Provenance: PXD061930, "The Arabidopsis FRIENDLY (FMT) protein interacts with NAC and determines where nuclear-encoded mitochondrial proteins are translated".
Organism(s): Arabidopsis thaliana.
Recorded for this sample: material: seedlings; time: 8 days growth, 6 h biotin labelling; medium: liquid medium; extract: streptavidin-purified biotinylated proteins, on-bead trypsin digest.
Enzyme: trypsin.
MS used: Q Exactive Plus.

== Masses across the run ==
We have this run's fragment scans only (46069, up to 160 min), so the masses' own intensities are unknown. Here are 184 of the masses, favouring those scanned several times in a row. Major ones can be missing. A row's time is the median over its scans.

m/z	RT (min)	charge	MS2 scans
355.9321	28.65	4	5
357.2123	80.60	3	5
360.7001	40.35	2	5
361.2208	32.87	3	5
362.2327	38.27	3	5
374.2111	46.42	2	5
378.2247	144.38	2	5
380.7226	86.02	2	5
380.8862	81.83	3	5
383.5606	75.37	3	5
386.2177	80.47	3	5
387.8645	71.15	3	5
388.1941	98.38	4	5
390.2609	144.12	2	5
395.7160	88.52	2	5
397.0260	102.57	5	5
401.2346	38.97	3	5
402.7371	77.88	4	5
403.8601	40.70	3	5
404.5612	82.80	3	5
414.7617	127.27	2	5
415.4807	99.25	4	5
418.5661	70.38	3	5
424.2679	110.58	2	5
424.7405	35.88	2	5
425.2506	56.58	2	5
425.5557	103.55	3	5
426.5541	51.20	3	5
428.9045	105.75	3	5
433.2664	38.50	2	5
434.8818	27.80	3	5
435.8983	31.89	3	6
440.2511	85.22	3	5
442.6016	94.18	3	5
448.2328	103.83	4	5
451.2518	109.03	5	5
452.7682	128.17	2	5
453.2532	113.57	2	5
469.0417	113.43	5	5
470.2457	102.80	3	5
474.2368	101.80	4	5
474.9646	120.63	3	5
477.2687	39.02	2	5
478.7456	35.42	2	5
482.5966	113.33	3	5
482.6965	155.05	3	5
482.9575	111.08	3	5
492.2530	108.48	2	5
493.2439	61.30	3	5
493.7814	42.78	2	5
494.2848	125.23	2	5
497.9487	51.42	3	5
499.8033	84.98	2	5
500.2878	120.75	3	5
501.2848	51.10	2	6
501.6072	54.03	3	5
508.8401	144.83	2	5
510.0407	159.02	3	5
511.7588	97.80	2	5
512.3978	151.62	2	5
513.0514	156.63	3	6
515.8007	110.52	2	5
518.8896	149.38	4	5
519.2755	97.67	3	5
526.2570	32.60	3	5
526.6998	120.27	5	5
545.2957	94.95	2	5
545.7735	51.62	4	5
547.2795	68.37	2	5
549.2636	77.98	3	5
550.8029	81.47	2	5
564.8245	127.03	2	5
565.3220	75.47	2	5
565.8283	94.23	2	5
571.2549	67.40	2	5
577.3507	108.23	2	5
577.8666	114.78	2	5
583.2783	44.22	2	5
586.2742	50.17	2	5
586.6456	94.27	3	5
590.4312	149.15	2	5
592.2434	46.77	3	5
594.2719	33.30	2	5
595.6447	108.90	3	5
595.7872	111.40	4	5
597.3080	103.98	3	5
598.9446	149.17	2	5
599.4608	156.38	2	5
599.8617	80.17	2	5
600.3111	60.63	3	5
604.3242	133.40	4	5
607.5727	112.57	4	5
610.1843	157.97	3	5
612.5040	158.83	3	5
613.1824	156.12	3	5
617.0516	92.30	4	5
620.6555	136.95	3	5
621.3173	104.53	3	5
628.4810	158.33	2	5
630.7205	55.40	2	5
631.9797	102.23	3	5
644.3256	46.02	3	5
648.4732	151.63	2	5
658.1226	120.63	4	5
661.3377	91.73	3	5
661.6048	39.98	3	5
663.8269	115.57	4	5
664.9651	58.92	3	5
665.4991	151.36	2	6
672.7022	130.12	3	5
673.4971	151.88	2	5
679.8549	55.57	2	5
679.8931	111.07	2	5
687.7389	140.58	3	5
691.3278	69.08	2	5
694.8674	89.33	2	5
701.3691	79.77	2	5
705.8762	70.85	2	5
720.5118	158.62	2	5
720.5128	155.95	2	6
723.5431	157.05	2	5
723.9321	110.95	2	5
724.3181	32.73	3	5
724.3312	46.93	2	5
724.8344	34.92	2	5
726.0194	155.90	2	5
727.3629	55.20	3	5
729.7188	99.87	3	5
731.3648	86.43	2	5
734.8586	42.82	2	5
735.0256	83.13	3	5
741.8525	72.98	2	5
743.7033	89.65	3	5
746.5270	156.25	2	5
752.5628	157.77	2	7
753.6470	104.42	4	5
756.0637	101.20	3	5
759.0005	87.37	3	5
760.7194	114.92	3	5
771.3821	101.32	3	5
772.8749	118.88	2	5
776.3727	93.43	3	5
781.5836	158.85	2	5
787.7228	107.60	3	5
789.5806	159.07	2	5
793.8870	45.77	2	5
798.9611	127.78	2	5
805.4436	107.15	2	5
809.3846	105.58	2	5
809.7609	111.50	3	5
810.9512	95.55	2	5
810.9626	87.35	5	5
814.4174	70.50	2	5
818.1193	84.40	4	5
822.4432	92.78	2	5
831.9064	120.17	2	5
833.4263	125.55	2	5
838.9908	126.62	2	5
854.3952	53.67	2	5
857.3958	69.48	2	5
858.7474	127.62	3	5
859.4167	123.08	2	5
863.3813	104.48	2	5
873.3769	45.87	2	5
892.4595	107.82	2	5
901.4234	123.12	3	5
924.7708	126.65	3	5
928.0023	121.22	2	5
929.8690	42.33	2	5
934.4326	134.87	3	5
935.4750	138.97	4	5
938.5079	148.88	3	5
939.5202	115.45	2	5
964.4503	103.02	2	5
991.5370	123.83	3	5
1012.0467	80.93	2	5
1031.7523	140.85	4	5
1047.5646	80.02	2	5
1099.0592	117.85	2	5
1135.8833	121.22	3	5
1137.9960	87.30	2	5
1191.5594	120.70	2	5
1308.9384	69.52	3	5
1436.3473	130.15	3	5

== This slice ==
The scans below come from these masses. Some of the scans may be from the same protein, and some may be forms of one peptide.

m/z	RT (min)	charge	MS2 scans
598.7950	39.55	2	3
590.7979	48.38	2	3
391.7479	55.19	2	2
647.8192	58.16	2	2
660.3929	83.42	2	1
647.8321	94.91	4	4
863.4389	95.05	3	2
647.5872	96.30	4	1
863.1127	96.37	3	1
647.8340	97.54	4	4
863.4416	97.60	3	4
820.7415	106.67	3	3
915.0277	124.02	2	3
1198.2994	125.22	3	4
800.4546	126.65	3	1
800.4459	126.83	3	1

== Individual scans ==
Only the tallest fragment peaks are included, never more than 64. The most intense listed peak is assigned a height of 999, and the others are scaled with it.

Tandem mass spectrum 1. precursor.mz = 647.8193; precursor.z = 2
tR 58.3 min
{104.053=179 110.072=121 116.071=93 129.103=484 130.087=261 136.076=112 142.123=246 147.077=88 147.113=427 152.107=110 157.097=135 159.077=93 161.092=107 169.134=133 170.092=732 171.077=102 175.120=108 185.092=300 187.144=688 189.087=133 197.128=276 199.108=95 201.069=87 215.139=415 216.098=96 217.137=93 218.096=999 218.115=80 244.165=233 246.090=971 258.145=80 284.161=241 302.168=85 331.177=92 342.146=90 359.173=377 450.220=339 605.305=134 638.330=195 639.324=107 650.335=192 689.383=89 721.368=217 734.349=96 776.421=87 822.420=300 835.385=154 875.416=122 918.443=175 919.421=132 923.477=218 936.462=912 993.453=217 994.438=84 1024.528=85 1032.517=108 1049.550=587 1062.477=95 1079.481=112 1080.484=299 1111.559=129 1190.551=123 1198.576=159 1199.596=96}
Best match: NMINTATVSSEK
Estimated probability: 0.99
Alternatives: nothing close
Ions assigned: {"104.053": "immonium M", "129.103": "y1-H2O", "130.087": "y1-NH3", "147.113": "y1", "216.098": "internal NT", "218.096": "a2", "246.090": "b2", "258.145": "y2-H2O", "331.177": "a3", "342.146": "b3-NH3", "359.173": "b3", "450.220": "y4", "650.335": "y6", "721.368": "y7", "822.420": "y8", "918.443": "y9-H2O", "936.462": "y9", "1032.517": "y10-NH3", "1049.550": "y10"}

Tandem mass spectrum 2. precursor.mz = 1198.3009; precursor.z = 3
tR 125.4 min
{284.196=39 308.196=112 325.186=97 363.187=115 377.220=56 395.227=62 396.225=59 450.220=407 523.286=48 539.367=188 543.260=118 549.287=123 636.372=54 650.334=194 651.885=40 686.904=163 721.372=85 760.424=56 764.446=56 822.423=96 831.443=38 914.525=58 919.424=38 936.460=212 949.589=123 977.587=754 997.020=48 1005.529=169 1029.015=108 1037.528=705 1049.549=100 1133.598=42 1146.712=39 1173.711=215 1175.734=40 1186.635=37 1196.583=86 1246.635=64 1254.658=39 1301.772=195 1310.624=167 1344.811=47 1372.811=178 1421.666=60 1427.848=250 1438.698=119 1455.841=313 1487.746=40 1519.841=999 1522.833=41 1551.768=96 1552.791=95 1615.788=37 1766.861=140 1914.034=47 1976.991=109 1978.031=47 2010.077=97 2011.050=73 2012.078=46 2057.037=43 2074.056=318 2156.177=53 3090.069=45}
Compared with scan 1, the neutral mass is about 2298.26 Da heavier. Recurring here: that scan's y4, y6, y7, y8, y9 and y10.
Best match: GLLVRPQGGVPVQAM(ox)PPLSQLQNM(ox)INTATVSSEK
Estimated probability: 0.99
Alternatives: nothing close
Ions assigned: {"284.196": "b3", "308.196": "internal PPL", "325.186": "internal PVQ", "363.187": "y3", "395.227": "internal PPLS", "396.225": "internal PVQA", "450.220": "y4", "523.286": "internal PPLSQ", "539.367": "b5", "543.260": "internal PVQAM(ox)", "549.287": "y5", "636.372": "internal PPLSQL", "650.334": "y6", "686.904": "b14++", "721.372": "y7", "760.424": "b15++", "822.423": "y8", "936.460": "y9", "949.589": "a10", "977.587": "b10", "1005.529": "y19-CH4SO++", "1029.015": "y19-NH3++", "1037.528": "y19++", "1049.549": "y10", "1173.711": "b12", "1196.583": "y11", "1246.635": "y12-CH4SO", "1301.772": "b13", "1310.624": "y12", "1344.811": "a14", "1372.811": "b14", "1421.666": "y13-NH3", "1438.698": "y13", "1455.841": "b15-CH4SO", "1519.841": "b15", "1551.768": "y14", "1766.861": "y16", "1976.991": "y18", "2057.037": "y19-NH3", "2074.056": "y19"}

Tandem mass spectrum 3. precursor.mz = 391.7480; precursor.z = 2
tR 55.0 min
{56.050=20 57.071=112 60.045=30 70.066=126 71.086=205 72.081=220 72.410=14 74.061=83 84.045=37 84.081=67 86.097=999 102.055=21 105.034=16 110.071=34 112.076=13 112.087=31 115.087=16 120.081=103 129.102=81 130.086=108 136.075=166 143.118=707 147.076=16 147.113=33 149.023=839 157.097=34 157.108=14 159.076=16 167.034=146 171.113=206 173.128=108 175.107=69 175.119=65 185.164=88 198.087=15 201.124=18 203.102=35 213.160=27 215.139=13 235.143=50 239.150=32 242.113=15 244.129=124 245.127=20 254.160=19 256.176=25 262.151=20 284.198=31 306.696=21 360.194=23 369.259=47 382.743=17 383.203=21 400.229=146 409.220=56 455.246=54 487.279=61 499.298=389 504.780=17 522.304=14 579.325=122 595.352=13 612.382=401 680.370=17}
Best match: GLLVRPQ
Estimated probability: 0.95
Alternatives: nothing close
Ions assigned: {"70.066": "immonium P", "72.081": "immonium V", "84.045": "immonium Q-NH3", "86.097": "immonium L/I", "112.087": "immonium R-NH3", "143.118": "a2", "147.076": "y1", "171.113": "b2", "185.164": "internal LV-CO", "213.160": "internal LV", "244.129": "y2", "254.160": "internal RP", "256.176": "internal VR", "284.198": "b3", "306.696": "y5++", "369.259": "internal LVR", "382.743": "precursor-H2O++", "383.203": "y3-NH3", "400.229": "y3", "499.298": "y4", "595.352": "y5-NH3", "612.382": "y5"}

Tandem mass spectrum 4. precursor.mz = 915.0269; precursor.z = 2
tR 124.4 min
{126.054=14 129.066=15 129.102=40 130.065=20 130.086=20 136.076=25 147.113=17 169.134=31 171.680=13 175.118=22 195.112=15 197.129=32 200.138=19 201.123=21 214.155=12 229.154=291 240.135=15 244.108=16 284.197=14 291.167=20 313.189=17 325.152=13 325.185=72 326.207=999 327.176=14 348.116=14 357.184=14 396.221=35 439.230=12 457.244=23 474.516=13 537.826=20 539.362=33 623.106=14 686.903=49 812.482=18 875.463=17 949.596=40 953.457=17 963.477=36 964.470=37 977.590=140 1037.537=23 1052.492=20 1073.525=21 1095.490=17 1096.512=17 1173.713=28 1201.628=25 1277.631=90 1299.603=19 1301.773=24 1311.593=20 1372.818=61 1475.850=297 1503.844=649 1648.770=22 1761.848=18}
Against scan 2, the neutral mass is about 1763.84 Da lighter. The peaks in common include scan 2's b3, b5, b10, b12, b13, b14 and b14++.
Best match: GLLVRPQGGVPVQAMPPL
Estimated probability: 0.99
Alternatives: nothing close
Ions assigned: {"169.134": "internal VP-CO", "195.112": "internal PP", "197.129": "internal VP", "229.154": "y2", "284.197": "b3", "325.185": "internal PVQ", "326.207": "y3", "396.221": "internal PVQA", "439.230": "internal PQGGV", "457.244": "y4", "537.826": "b11++", "539.362": "b5", "686.903": "b14++", "949.596": "a10", "977.590": "b10", "1173.713": "b12", "1301.773": "b13", "1372.818": "b14", "1475.850": "a15", "1503.844": "b15"}

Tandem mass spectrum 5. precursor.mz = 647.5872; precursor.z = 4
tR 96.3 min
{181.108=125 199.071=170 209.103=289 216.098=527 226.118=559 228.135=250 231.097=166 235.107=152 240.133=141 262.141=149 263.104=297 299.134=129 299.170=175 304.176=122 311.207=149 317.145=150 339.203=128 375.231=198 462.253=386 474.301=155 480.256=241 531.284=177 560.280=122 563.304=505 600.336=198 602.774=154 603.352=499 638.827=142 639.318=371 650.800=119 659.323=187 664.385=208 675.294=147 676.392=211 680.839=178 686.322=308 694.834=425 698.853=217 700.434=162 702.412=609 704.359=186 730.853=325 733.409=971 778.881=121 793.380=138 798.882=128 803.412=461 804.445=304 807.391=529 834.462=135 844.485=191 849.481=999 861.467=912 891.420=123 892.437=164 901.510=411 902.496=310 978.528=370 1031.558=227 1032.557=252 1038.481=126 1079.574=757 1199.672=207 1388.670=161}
Best match: KESSENGKTENLAPAGLGAGLTSLDK
Estimated probability: 0.99
Alternatives: nothing close
Ions assigned: {"226.118": "internal PAG", "228.135": "internal GLG", "240.133": "b2-H2O", "262.141": "y2", "299.170": "internal NLA", "339.203": "internal PAGL", "462.253": "y4", "563.304": "y5", "600.336": "y13++", "602.774": "b11++", "650.800": "b12-NH3++", "659.323": "b12++", "675.294": "b6", "676.392": "y6", "686.322": "b13-NH3++", "694.834": "b13++", "733.409": "y7", "778.881": "b15++", "798.882": "b16-NH3++", "804.445": "y8", "807.391": "b16++", "861.467": "y9", "892.437": "b18++", "1031.558": "y11", "1032.557": "y11 13C", "1199.672": "y13", "1388.670": "b13"}

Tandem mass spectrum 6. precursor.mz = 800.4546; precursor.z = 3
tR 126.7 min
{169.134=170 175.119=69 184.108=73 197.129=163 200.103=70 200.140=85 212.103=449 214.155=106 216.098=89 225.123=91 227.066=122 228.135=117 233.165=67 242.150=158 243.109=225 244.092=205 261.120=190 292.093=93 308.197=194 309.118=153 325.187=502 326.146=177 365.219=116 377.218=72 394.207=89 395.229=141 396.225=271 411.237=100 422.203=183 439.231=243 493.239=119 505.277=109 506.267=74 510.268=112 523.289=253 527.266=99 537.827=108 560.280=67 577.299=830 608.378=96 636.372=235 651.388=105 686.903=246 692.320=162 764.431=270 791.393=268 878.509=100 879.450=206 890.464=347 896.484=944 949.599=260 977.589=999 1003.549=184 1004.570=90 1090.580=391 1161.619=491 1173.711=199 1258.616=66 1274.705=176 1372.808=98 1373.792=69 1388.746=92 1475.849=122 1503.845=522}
Compared with scan 4, the neutral mass is about 570.30 Da heavier. Recurring here: scan 4's b10, b11++, b12, b14, b14++ and b15.
Best match: GLLVRPQGGVPVQAMPPLSQLQN
Estimated probability: 0.90
Alternatives: nothing close
Ions assigned: {"243.109": "y2-H2O", "244.092": "y2-NH3", "261.120": "y2", "308.197": "internal PPL", "325.187": "internal PVQ", "395.229": "internal PPLS", "396.225": "internal PVQA", "439.231": "internal PQGGV", "523.289": "internal PPLSQ", "527.266": "internal PVQAM", "537.827": "b11++", "636.372": "internal PPLSQL", "651.388": "b13++", "686.903": "b14++", "879.450": "y8-NH3", "896.484": "y8", "949.599": "a10", "977.589": "b10", "1004.570": "b20-H2O++", "1173.711": "b12", "1372.808": "b14", "1475.849": "a15", "1503.845": "b15"}

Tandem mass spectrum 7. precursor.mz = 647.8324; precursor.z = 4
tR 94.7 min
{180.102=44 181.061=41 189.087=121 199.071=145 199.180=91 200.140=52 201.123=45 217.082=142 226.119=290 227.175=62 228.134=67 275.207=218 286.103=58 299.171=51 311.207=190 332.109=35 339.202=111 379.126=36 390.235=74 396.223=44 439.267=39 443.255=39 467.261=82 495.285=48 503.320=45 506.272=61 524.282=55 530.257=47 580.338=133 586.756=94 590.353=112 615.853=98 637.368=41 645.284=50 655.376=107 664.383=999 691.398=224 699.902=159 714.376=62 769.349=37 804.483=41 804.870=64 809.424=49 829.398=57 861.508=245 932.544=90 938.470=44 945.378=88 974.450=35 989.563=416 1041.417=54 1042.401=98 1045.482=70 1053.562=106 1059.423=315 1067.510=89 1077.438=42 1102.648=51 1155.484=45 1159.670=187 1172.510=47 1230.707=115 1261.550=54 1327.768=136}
Best match: ESSEN(deam)GKTENLAPAGLGAGLTSLDKK
Estimated probability: 0.85
Alternatives: nothing close
Ions assigned: {"189.087": "a2", "199.071": "b2-H2O", "200.140": "internal NL-CO", "201.123": "internal SL", "217.082": "b2", "226.119": "internal PAG", "228.134": "internal NL", "275.207": "y2", "286.103": "b3-H2O", "299.171": "internal NLA", "332.109": "internal SEN(deam)", "339.202": "internal PAGL", "390.235": "y3", "396.223": "internal NLAP", "443.255": "y14+++", "467.261": "internal PAGLGA", "495.285": "y10++", "503.320": "y4", "580.338": "y12++", "586.756": "b11-H2O++", "590.353": "y5", "615.853": "y13++", "655.376": "y14-H2O++", "664.383": "y14++", "691.398": "y6", "699.902": "y15++", "804.483": "y7", "861.508": "y8", "932.544": "y9", "945.378": "b9-H2O", "989.563": "y10", "1059.423": "b10-H2O", "1077.438": "b10", "1102.648": "y11", "1159.670": "y12", "1172.510": "b11-H2O", "1230.707": "y13", "1261.550": "b12", "1327.768": "y14"}

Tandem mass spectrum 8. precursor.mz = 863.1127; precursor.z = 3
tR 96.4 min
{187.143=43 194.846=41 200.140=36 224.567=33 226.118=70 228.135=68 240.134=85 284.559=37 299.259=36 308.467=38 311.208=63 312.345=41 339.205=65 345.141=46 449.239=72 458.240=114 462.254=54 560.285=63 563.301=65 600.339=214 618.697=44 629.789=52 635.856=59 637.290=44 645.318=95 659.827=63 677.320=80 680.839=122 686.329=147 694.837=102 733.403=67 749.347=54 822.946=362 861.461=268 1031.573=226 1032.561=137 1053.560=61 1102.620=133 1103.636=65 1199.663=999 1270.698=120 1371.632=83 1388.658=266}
Same neutral mass as scan 5, in a different charge state and at about the same time. Recurring here: scan 5's b13++, y4, y5, y7, y9, y11, y13 and y13++.
Best match: KESSENGKTENLAPAGLGAGLTSLDK
Estimated probability: 0.90
Alternatives: nothing close
Ions assigned: {"200.140": "internal NL-CO", "226.118": "internal PAG", "228.135": "internal NL", "240.134": "b2-H2O", "339.205": "internal PAGL", "345.141": "internal TEN", "462.254": "y4", "563.301": "y5", "600.339": "y13++", "635.856": "y14++", "686.329": "b13-NH3++", "694.837": "b13++", "733.403": "y7", "861.461": "y9", "1031.573": "y11", "1102.620": "y12", "1199.663": "y13", "1270.698": "y14", "1371.632": "b13-NH3", "1388.658": "b13"}

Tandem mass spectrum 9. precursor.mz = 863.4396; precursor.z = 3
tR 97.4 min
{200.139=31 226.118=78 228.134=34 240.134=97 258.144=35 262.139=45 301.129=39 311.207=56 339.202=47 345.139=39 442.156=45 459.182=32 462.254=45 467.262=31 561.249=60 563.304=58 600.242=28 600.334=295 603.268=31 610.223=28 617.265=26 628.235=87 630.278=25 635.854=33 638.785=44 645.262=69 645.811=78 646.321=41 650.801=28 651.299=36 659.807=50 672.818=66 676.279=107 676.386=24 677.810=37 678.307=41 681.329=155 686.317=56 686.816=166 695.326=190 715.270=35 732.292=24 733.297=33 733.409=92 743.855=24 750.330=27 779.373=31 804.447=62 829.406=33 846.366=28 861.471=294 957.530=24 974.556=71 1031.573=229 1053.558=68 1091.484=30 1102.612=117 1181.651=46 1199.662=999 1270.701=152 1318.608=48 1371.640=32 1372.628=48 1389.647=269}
Relative to scan 5, the neutral mass is about 0.98 Da heavier. The peaks in common include scan 5's y5, y6, y7, y8, y9, y11, y13 and y13++. Shifted by that mass, divided by the ion's charge: that scan's b6 to 676.279, b11++ to 603.268, b12++ to 659.807, b13 to 1389.647, b13++ to 695.326.
Best match: KESSEN(deam)GKTENLAPAGLGAGLTSLDK
Estimated probability: 0.98
Alternatives: nothing close
Ions assigned: {"200.139": "internal NL-CO", "226.118": "internal PAG", "228.134": "internal NL", "240.134": "b2-H2O", "258.144": "b2", "262.139": "y2", "339.202": "internal PAGL", "345.139": "internal TEN", "462.254": "y4", "467.262": "internal PAGLGA", "561.249": "b5", "563.304": "y5", "600.334": "y13++", "603.268": "b11++", "635.854": "y14++", "650.801": "b12-H2O++", "651.299": "b12-NH3++", "659.807": "b12++", "676.279": "b6", "676.386": "y6", "686.317": "b13-H2O++", "686.816": "b13-NH3++", "695.326": "b13++", "733.297": "b7", "733.409": "y7", "743.855": "b14++", "779.373": "b15++", "804.447": "y8", "861.471": "y9", "957.530": "y10-NH3", "974.556": "y10", "1031.573": "y11", "1091.484": "b10", "1102.612": "y12", "1181.651": "y13-H2O", "1199.662": "y13", "1270.701": "y14", "1318.608": "b12", "1371.640": "b13-H2O", "1372.628": "b13-NH3", "1389.647": "b13"}

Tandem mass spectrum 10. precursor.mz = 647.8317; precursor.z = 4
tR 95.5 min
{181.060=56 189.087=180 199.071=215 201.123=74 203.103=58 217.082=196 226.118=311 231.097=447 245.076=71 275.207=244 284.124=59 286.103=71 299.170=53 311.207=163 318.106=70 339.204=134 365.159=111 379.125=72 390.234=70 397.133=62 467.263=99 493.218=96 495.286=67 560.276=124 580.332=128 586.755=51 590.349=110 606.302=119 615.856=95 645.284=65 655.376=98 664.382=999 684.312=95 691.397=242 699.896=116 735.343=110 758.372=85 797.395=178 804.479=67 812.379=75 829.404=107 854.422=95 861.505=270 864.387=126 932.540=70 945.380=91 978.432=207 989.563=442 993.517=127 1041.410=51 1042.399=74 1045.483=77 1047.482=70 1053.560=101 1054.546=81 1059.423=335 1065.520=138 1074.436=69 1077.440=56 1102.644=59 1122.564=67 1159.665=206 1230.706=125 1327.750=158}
Same precursor as scan 7. Shared peaks include that scan's y11, y12, y12++, y13, y13++, y14, y14++ and y15++.
Best match: ESSEN(deam)GKTENLAPAGLGAGLTSLDKK
Estimated probability: 0.85
Alternatives: nothing close
Ions assigned: {"189.087": "a2", "199.071": "b2-H2O", "201.123": "internal SL", "203.103": "internal TE-CO", "217.082": "b2", "226.118": "internal PAG", "231.097": "internal TE", "245.076": "internal EN(deam)", "275.207": "y2", "286.103": "b3-H2O", "299.170": "internal NLA", "339.204": "internal PAGL", "390.234": "y3", "467.263": "internal PAGLGA", "495.286": "y10++", "580.332": "y12++", "586.755": "b11-H2O++", "590.349": "y5", "615.856": "y13++", "655.376": "y14-H2O++", "664.382": "y14++", "691.397": "y6", "699.896": "y15++", "804.479": "y7", "861.505": "y8", "932.540": "y9", "945.380": "b9-H2O", "989.563": "y10", "1059.423": "b10-H2O", "1077.440": "b10", "1102.644": "y11", "1159.665": "y12", "1230.706": "y13", "1327.750": "y14"}

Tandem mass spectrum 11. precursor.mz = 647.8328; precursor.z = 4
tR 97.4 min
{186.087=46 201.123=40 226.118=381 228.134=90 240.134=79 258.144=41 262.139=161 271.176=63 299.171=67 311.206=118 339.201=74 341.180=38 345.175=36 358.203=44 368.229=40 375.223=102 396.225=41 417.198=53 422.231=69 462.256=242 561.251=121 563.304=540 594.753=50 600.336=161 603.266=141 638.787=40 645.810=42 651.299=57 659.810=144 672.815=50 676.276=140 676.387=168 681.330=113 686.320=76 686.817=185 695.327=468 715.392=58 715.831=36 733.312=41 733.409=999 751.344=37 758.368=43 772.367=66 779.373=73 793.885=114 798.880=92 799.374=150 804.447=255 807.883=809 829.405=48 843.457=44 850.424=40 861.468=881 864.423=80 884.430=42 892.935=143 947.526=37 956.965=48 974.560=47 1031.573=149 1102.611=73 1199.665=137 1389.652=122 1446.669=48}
The same neutral mass as scan 9, in a different charge state and at about the same time. The peaks in common include scan 9's y7, y8, y9, y10, y11, y12, y13 and y13++.
Best match: KESSEN(deam)GKTENLAPAGLGAGLTSLDK
Estimated probability: 0.98
Alternatives: nothing close
Ions assigned: {"186.087": "internal GAG", "201.123": "internal SL", "226.118": "internal PAG", "228.134": "internal NL", "240.134": "b2-H2O", "258.144": "b2", "262.139": "y2", "299.171": "internal NLA", "339.201": "internal PAGL", "345.175": "b3", "375.223": "y3", "396.225": "internal NLAP", "417.198": "internal TSLD", "422.231": "y9-H2O++", "462.256": "y4", "561.251": "b5", "563.304": "y5", "594.753": "b11-NH3++", "600.336": "y13++", "603.266": "b11++", "651.299": "b12-NH3++", "659.810": "b12++", "676.276": "b6", "676.387": "y6", "686.320": "b13-H2O++", "686.817": "b13-NH3++", "695.327": "b13++", "715.392": "y7-H2O", "733.409": "y7", "779.373": "b15++", "798.880": "b16-H2O++", "799.374": "b16-NH3++", "804.447": "y8", "807.883": "b16++", "843.457": "y9-H2O", "861.468": "y9", "864.423": "b17++", "884.430": "b18-NH3++", "892.935": "b18++", "956.965": "b20++", "974.560": "y10", "1031.573": "y11", "1102.611": "y12", "1199.665": "y13", "1389.652": "b13"}

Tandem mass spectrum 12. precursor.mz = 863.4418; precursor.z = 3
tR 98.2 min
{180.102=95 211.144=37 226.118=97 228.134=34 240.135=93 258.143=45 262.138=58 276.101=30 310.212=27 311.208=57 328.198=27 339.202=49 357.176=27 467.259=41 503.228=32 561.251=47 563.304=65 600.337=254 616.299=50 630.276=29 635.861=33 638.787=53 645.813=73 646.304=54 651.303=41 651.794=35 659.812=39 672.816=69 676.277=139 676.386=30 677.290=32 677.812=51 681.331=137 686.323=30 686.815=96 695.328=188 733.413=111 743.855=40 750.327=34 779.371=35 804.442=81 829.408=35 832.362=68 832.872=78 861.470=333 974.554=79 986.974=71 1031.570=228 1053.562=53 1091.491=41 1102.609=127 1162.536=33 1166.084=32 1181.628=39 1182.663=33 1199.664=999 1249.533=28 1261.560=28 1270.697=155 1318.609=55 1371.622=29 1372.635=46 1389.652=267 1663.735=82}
The same neutral mass as scan 11, at another charge. Recurring here: scan 11's y7, y8, y9, y10, y11, y12, y13 and y13++.
Best match: KESSEN(deam)GKTENLAPAGLGAGLTSLDK
Estimated probability: 0.98
Alternatives: nothing close
Ions assigned: {"226.118": "internal PAG", "228.134": "internal NL", "240.135": "b2-H2O", "258.143": "b2", "262.138": "y2", "339.202": "internal PAGL", "357.176": "internal ENL", "467.259": "internal PAGLGA", "561.251": "b5", "563.304": "y5", "600.337": "y13++", "635.861": "y14++", "651.303": "b12-NH3++", "659.812": "b12++", "676.277": "b6", "676.386": "y6", "686.323": "b13-H2O++", "686.815": "b13-NH3++", "695.328": "b13++", "733.413": "y7", "743.855": "b14++", "779.371": "b15++", "804.442": "y8", "861.470": "y9", "974.554": "y10", "1031.570": "y11", "1091.491": "b10", "1102.609": "y12", "1166.084": "y24++", "1199.664": "y13", "1270.697": "y14", "1318.609": "b12", "1371.622": "b13-H2O", "1372.635": "b13-NH3", "1389.652": "b13"}

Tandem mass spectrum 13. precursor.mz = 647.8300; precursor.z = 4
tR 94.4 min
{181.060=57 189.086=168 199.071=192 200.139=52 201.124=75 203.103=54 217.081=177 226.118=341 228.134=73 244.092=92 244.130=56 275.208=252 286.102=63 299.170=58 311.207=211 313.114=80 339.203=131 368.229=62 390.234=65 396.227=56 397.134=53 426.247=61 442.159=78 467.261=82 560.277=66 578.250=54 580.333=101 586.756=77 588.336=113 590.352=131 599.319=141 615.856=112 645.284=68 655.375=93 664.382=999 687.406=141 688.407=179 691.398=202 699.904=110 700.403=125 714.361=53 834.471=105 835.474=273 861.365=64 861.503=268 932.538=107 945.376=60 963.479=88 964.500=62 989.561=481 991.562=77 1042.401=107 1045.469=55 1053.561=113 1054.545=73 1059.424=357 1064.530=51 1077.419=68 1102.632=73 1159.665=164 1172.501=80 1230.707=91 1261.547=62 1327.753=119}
The same precursor as scan 10. Shared peaks include scan 10's y11, y12, y12++, y13, y13++, y14, y14++ and y15++.
Best match: ESSEN(deam)GKTENLAPAGLGAGLTSLDKK
Estimated probability: 0.90
Alternatives: nothing close
Ions assigned: {"189.086": "a2", "199.071": "b2-H2O", "200.139": "internal NL-CO", "201.124": "internal SL", "217.081": "b2", "226.118": "internal PAG", "228.134": "internal NL", "244.092": "internal EN", "244.130": "internal DK", "275.208": "y2", "286.102": "b3-H2O", "299.170": "internal NLA", "339.203": "internal PAGL", "390.234": "y3", "467.261": "internal PAGLGA", "580.333": "y12++", "586.756": "b11-H2O++", "590.352": "y5", "615.856": "y13++", "655.375": "y14-H2O++", "664.382": "y14++", "691.398": "y6", "699.904": "y15++", "700.403": "y15++ 13C", "861.503": "y8", "932.538": "y9", "945.376": "b9-H2O", "989.561": "y10", "1059.424": "b10-H2O", "1077.419": "b10", "1102.632": "y11", "1159.665": "y12", "1172.501": "b11-H2O", "1230.707": "y13", "1261.547": "b12", "1327.753": "y14"}

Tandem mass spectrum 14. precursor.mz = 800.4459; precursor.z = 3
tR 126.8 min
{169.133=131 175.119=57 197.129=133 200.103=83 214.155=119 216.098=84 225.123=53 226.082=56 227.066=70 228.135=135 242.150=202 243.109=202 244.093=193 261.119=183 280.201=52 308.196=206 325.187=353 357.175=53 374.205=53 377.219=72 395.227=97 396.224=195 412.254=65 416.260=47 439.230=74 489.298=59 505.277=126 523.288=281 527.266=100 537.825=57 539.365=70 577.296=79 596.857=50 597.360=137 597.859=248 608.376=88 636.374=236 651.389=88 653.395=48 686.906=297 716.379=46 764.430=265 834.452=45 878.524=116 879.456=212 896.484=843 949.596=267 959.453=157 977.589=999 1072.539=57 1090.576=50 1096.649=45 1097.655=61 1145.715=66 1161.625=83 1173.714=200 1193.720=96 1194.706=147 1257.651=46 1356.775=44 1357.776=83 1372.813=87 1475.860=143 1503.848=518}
The same precursor as scan 6 and at about the same time. Recurring here: that scan's b11++, b12, b13++, b14, b14++, b15, y2 and y8.
Best match: GLLVRPQGGVPVQAMPPLSQLQN
Estimated probability: 0.90
Alternatives: nothing close
Ions assigned: {"169.133": "internal VP-CO", "197.129": "internal VP", "200.103": "internal QA", "214.155": "internal QL-CO", "216.098": "internal SQ", "228.135": "internal VQ", "242.150": "internal QL", "243.109": "y2-H2O", "244.093": "y2-NH3", "261.119": "y2", "308.196": "internal PPL", "325.187": "internal PVQ", "357.175": "y3-NH3", "374.205": "y3", "395.227": "internal PPLS", "396.224": "internal PVQA", "439.230": "internal PQGGV", "489.298": "b10++", "523.288": "internal PPLSQ", "527.266": "internal PVQAM", "537.825": "b11++", "539.365": "b5", "636.374": "internal PPLSQL", "651.389": "b13++", "686.906": "b14++", "878.524": "b9", "879.456": "y8-NH3", "896.484": "y8", "949.596": "a10", "977.589": "b10", "1145.715": "a12", "1173.714": "b12", "1372.813": "b14", "1475.860": "a15", "1503.848": "b15"}

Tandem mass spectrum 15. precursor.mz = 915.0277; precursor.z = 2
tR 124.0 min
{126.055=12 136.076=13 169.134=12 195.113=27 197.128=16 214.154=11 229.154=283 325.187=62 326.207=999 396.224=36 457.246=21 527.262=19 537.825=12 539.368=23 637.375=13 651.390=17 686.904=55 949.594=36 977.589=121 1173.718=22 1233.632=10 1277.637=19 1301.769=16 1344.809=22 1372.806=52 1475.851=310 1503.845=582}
Same precursor as scan 4 and at about the same time. Recurring here: scan 4's b12, b13, b14, b14++, b15, y2, y3 and y4.
Best match: GLLVRPQGGVPVQAMPPL
Estimated probability: 0.90
Alternatives: nothing close
Ions assigned: {"169.134": "internal VP-CO", "195.113": "internal PP", "197.128": "internal VP", "229.154": "y2", "325.187": "internal PVQ", "326.207": "y3", "396.224": "internal PVQA", "457.246": "y4", "527.262": "internal PVQAM", "537.825": "b11++", "539.368": "b5", "651.390": "b13++", "686.904": "b14++", "949.594": "a10", "977.589": "b10", "1173.718": "b12", "1301.769": "b13", "1344.809": "a14", "1372.806": "b14", "1475.851": "a15", "1503.845": "b15"}

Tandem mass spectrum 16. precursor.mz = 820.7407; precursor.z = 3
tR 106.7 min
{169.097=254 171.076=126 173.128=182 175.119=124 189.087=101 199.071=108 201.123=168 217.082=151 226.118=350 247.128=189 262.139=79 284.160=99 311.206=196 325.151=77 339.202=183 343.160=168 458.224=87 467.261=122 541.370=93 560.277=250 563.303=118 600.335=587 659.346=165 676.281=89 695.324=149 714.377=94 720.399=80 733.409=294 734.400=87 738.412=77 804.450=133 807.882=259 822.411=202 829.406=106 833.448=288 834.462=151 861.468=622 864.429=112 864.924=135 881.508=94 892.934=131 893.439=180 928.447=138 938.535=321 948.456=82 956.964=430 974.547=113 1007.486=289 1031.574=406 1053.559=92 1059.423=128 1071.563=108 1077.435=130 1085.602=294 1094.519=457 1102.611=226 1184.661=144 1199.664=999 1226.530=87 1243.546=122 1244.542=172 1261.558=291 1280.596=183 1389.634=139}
Compared with scan 13, the neutral mass is about 128.09 Da lighter. Shared peaks include that scan's b2, b10 and b12. Moved by the same mass: that scan's y3 to 262.139 (y2 here), y6 to 563.303 (y5 here), y8 to 733.409 (y7 here), y9 to 804.450 (y8 here), y10 to 861.468 (y9 here).
Best match: ESSEN(deam)GKTENLAPAGLGAGLTSLDK
Estimated probability: 0.75
Alternatives: ESSENGKTEN(deam)LAPAGLGAGLTSLDK (prob. 0.25)
Ions assigned under the best match: {"169.097": "internal AP", "173.128": "internal SL-CO", "189.087": "a2", "199.071": "b2-H2O", "201.123": "internal SL", "217.082": "b2", "226.118": "internal PAG", "262.139": "y2", "339.202": "internal PAGL", "458.224": "internal TENL", "467.261": "internal PAGLGA", "563.303": "y5", "600.335": "y13++", "733.409": "y7", "804.450": "y8", "861.468": "y9", "974.547": "y10", "1031.574": "y11", "1059.423": "b10-H2O", "1077.435": "b10", "1102.611": "y12", "1199.664": "y13", "1243.546": "b12-H2O", "1244.542": "b12-H2O 13C", "1261.558": "b12"}

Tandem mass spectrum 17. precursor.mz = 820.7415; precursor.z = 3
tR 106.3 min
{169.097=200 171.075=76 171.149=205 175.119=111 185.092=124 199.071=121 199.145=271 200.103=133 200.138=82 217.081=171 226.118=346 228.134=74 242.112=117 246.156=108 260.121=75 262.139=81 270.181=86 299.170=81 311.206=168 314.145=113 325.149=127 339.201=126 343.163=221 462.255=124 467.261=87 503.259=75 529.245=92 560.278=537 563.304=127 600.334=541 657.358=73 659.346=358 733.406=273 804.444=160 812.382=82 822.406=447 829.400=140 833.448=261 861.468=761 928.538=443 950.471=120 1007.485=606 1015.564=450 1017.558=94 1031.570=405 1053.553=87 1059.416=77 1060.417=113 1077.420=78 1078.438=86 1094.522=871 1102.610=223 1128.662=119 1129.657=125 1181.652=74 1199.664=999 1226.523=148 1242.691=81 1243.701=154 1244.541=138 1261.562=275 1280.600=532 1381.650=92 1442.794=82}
Relative to scan 13, this peptide measures about 128.09 Da lighter. Recurring here: that scan's b2 and b12. Moved by the same mass: that scan's y3 to 262.139 (y2 here), y5 to 462.255 (y4 here), y6 to 563.304 (y5 here), y8 to 733.406 (y7 here), y9 to 804.444 (y8 here).
Best match: ESSEN(deam)GKTENLAPAGLGAGLTSLDK
Estimated probability: 0.65
Alternatives: ESSENGKTEN(deam)LAPAGLGAGLTSLDK (prob. 0.15)
Ions assigned under the best match: {"199.071": "b2-H2O", "217.081": "b2", "226.118": "internal PAG", "228.134": "internal GLG", "262.139": "y2", "299.170": "internal NLA", "339.201": "internal PAGL", "462.255": "y4", "467.261": "internal PAGLGA", "563.304": "y5", "600.334": "y13++", "733.406": "y7", "804.444": "y8", "861.468": "y9", "1031.570": "y11", "1059.416": "b10-H2O", "1102.610": "y12", "1181.652": "y13-H2O", "1199.664": "y13", "1261.562": "b12"}

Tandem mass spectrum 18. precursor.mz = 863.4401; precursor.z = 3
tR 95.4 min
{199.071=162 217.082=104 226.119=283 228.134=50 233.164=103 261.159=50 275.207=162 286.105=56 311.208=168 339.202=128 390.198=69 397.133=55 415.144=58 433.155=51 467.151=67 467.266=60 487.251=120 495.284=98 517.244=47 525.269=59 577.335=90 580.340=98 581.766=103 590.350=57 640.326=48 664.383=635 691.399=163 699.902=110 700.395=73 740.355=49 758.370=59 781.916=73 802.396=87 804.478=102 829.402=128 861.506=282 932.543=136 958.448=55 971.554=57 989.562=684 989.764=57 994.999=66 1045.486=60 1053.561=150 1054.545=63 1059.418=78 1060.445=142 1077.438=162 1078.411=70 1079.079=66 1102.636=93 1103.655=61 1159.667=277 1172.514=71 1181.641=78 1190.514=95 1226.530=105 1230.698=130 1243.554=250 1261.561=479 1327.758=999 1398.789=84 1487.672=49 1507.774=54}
The same neutral mass as scan 10, at another charge and at about the same time. Recurring here: scan 10's y10++, y11, y12, y12++, y13, y14, y14++ and y15++.
Best match: ESSEN(deam)GKTENLAPAGLGAGLTSLDKK
Estimated probability: 0.65
Alternatives: ESSENGKTEN(deam)LAPAGLGAGLTSLDKK (prob. 0.25)
Ions assigned under the best match: {"199.071": "b2-H2O", "217.082": "b2", "226.119": "internal PAG", "228.134": "internal NL", "275.207": "y2", "286.105": "b3-H2O", "339.202": "internal PAGL", "415.144": "b4-H2O", "433.155": "b4", "495.284": "y10++", "580.340": "y12++", "590.350": "y5", "664.383": "y14++", "691.399": "y6", "699.902": "y15++", "804.478": "y7", "861.506": "y8", "932.543": "y9", "971.554": "y10-H2O", "989.562": "y10", "1059.418": "b10-H2O", "1077.438": "b10", "1102.636": "y11", "1159.667": "y12", "1172.514": "b11-H2O", "1190.514": "b11", "1230.698": "y13", "1243.554": "b12-H2O", "1261.561": "b12", "1327.758": "y14", "1398.789": "y15"}

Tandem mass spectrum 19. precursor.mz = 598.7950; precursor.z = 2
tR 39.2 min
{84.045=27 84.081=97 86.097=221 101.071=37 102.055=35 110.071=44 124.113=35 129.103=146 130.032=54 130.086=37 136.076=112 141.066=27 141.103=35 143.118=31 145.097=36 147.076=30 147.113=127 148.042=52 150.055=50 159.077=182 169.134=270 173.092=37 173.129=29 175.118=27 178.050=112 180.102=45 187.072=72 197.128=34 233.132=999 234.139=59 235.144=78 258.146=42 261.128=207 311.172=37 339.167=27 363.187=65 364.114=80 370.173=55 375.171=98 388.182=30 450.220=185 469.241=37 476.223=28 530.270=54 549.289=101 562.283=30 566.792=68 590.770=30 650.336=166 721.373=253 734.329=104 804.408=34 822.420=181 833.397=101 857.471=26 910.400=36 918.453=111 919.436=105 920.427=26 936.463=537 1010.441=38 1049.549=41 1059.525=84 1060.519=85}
Compared with scan 2, this peptide measures about 2396.31 Da lighter. The peaks in common include scan 2's y3, y4, y5, y6, y7, y8, y9 and y10.
Best match: M(ox)INTATVSSEK
Estimated probability: 0.99
Alternatives: nothing close
Ions assigned: {"84.045": "immonium E-H2O", "84.081": "immonium K-NH3", "86.097": "immonium L/I", "102.055": "immonium E", "129.103": "y1-H2O", "130.086": "y1-NH3", "145.097": "internal TA-CO", "147.113": "y1", "173.092": "internal TA", "197.128": "b2-CH4SO", "233.132": "a2", "258.146": "y2-H2O", "261.128": "b2", "311.172": "b3-CH4SO", "363.187": "y3", "375.171": "b3", "388.182": "internal NTAT", "450.220": "y4", "476.223": "b4", "549.289": "y5", "650.336": "y6", "721.373": "y7", "804.408": "y8-H2O", "822.420": "y8", "918.453": "y9-H2O", "919.436": "y9-NH3", "936.463": "y9", "1049.549": "y10"}

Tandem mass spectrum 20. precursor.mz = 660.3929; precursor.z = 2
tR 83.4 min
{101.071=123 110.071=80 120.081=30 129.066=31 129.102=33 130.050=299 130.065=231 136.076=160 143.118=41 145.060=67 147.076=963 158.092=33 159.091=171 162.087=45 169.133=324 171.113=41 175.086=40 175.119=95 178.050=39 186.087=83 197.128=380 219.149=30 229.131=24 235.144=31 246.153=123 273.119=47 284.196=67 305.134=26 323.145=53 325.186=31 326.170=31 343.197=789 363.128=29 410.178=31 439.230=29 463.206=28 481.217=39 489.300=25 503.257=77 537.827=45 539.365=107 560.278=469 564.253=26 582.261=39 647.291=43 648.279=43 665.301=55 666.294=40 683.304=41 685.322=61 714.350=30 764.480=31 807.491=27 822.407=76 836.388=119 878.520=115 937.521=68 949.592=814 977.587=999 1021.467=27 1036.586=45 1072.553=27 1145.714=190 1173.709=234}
Relative to scan 4, this peptide measures about 509.27 Da lighter. The peaks in common include scan 4's b3, b5, b10, b11++ and b12.
Best match: GLLVRPQGGVPVQ
Estimated probability: 0.99
Alternatives: nothing close
Ions assigned: {"101.071": "immonium Q", "129.066": "y1-H2O", "130.050": "y1-NH3", "143.118": "a2", "147.076": "y1", "158.092": "internal QG-CO", "169.133": "internal VP-CO", "171.113": "b2", "186.087": "internal QG", "197.128": "internal VP", "284.196": "b3", "325.186": "y3-H2O", "326.170": "y3-NH3", "343.197": "y3", "439.230": "internal PQGGV", "489.300": "b10++", "537.827": "b11++", "539.365": "b5", "764.480": "b7", "878.520": "b9", "937.521": "y9", "949.592": "a10", "977.587": "b10", "1036.586": "y10", "1145.714": "a12", "1173.709": "b12"}

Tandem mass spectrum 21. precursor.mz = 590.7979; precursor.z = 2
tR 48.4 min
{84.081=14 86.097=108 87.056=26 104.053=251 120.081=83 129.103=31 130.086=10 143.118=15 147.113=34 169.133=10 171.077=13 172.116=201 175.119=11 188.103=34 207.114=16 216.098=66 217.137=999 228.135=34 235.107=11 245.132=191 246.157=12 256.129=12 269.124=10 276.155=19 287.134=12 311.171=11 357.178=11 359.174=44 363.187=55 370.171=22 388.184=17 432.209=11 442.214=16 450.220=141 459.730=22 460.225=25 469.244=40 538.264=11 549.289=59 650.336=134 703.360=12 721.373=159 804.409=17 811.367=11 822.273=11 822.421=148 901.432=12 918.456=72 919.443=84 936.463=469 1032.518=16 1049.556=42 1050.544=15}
Relative to scan 19, this peptide measures about 15.99 Da lighter. The peaks in common include scan 19's y3, y4, y5, y6, y7, y8, y9 and y10. Moved by the same mass: scan 19's b2 to 245.132, b3 to 359.174, b4 to 460.225.
Best match: MINTATVSSEK
Estimated probability: 0.99
Alternatives: nothing close
Ions assigned: {"84.081": "immonium K-NH3", "86.097": "immonium L/I", "87.056": "immonium N", "104.053": "immonium M", "129.103": "y1-H2O", "130.086": "y1-NH3", "147.113": "y1", "188.103": "internal NT-CO", "216.098": "internal NT", "217.137": "a2", "228.135": "internal IN", "245.132": "b2", "269.124": "internal NTA-H2O", "276.155": "y2", "287.134": "internal NTA", "359.174": "b3", "363.187": "y3", "388.184": "internal NTAT", "432.209": "y4-H2O", "442.214": "b4-H2O", "450.220": "y4", "459.730": "y9-H2O++", "460.225": "b4", "549.289": "y5", "650.336": "y6", "703.360": "y7-H2O", "721.373": "y7", "804.409": "y8-H2O", "822.421": "y8", "918.456": "y9-H2O", "919.443": "y9-NH3", "936.463": "y9", "1032.518": "y10-NH3", "1049.556": "y10"}

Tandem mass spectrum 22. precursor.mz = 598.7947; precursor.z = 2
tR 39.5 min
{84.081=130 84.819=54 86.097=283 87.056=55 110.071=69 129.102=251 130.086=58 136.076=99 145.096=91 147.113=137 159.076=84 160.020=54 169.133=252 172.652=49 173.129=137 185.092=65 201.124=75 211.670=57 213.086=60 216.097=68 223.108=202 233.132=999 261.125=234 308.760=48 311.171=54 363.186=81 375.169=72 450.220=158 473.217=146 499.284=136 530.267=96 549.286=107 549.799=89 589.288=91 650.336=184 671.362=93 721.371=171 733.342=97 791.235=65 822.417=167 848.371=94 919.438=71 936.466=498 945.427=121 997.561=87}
Same precursor as scan 19 and at about the same time. Recurring here: scan 19's y1, y3, y4, y5, y6, y7, y8 and y9.
Best match: M(ox)INTATVSSEK
Estimated probability: 0.99
Alternatives: nothing close
Ions assigned: {"84.081": "immonium K-NH3", "86.097": "immonium L/I", "87.056": "immonium N", "129.102": "y1-H2O", "130.086": "y1-NH3", "147.113": "y1", "173.129": "internal TV-CO", "201.124": "internal TV", "216.097": "internal NT", "233.132": "a2", "261.125": "b2", "311.171": "b3-CH4SO", "363.186": "y3", "375.169": "b3", "450.220": "y4", "549.286": "y5", "650.336": "y6", "721.371": "y7", "822.417": "y8", "919.438": "y9-NH3", "936.466": "y9"}

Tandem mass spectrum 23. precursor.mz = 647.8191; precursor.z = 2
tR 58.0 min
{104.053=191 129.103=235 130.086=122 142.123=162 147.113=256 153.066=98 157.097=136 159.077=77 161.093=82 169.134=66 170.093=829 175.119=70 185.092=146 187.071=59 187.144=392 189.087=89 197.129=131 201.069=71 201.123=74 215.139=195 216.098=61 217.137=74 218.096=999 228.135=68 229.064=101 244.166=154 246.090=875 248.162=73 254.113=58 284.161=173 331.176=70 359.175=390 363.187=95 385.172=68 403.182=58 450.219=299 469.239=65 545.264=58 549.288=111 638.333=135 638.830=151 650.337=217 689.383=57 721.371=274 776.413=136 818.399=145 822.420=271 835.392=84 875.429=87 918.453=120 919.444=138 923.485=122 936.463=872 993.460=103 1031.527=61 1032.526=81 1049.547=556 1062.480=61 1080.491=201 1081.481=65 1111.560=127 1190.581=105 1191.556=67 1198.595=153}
The same precursor as scan 1 and at about the same time. Shared peaks include scan 1's b3, y1, y4, y6, y7, y8, y9 and y10.
Best match: NMINTATVSSEK
Estimated probability: 0.99
Alternatives: nothing close
Ions assigned: {"104.053": "immonium M", "129.103": "y1-H2O", "130.086": "y1-NH3", "147.113": "y1", "201.123": "internal TV", "216.098": "internal NT", "218.096": "a2", "228.135": "internal IN", "229.064": "b2-NH3", "246.090": "b2", "331.176": "a3", "359.175": "b3", "363.187": "y3", "403.182": "internal VSSE", "450.219": "y4", "549.288": "y5", "650.337": "y6", "721.371": "y7", "822.420": "y8", "918.453": "y9-H2O", "919.444": "y9-NH3", "936.463": "y9", "1031.527": "y10-H2O", "1032.526": "y10-NH3", "1049.547": "y10"}

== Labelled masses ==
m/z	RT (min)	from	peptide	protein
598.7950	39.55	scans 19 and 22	M(ox)INTATVSSEK	FMT
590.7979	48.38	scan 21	MINTATVSSEK	FMT
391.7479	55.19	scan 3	GLLVRPQ	FMT
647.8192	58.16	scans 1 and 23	NMINTATVSSEK	FMT
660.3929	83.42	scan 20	GLLVRPQGGVPVQ	FMT
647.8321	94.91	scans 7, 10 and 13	ESSEN(deam)GKTENLAPAGLGAGLTSLDKK	FMT
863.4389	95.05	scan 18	ESSEN(deam)GKTENLAPAGLGAGLTSLDKK (site uncertain)	FMT
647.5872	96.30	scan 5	KESSENGKTENLAPAGLGAGLTSLDK	FMT
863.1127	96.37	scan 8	KESSENGKTENLAPAGLGAGLTSLDK	FMT
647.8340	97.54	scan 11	KESSEN(deam)GKTENLAPAGLGAGLTSLDK	FMT
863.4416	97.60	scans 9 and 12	KESSEN(deam)GKTENLAPAGLGAGLTSLDK	FMT
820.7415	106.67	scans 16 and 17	ESSEN(deam)GKTENLAPAGLGAGLTSLDK (site uncertain)	FMT
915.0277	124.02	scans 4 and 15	GLLVRPQGGVPVQAMPPL	FMT
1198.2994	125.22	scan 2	GLLVRPQGGVPVQAM(ox)PPLSQLQNM(ox)INTATVSSEK	FMT
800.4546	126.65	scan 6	GLLVRPQGGVPVQAMPPLSQLQN	FMT
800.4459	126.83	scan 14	GLLVRPQGGVPVQAMPPLSQLQN	FMT

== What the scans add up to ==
- Scans 1, 2, 3, 4, 5, 6, 7, 8, 9, 10, 11, 12, 13, 14, 15, 16, 18, 19, 20, 21, 22 and 23: 10 peptides of Clustered mitochondria protein (FMT, F4J5S1). These scans cover residues 1329-1362 and 1375-1401 of its 1407 residues. Scan 17 may belong here too.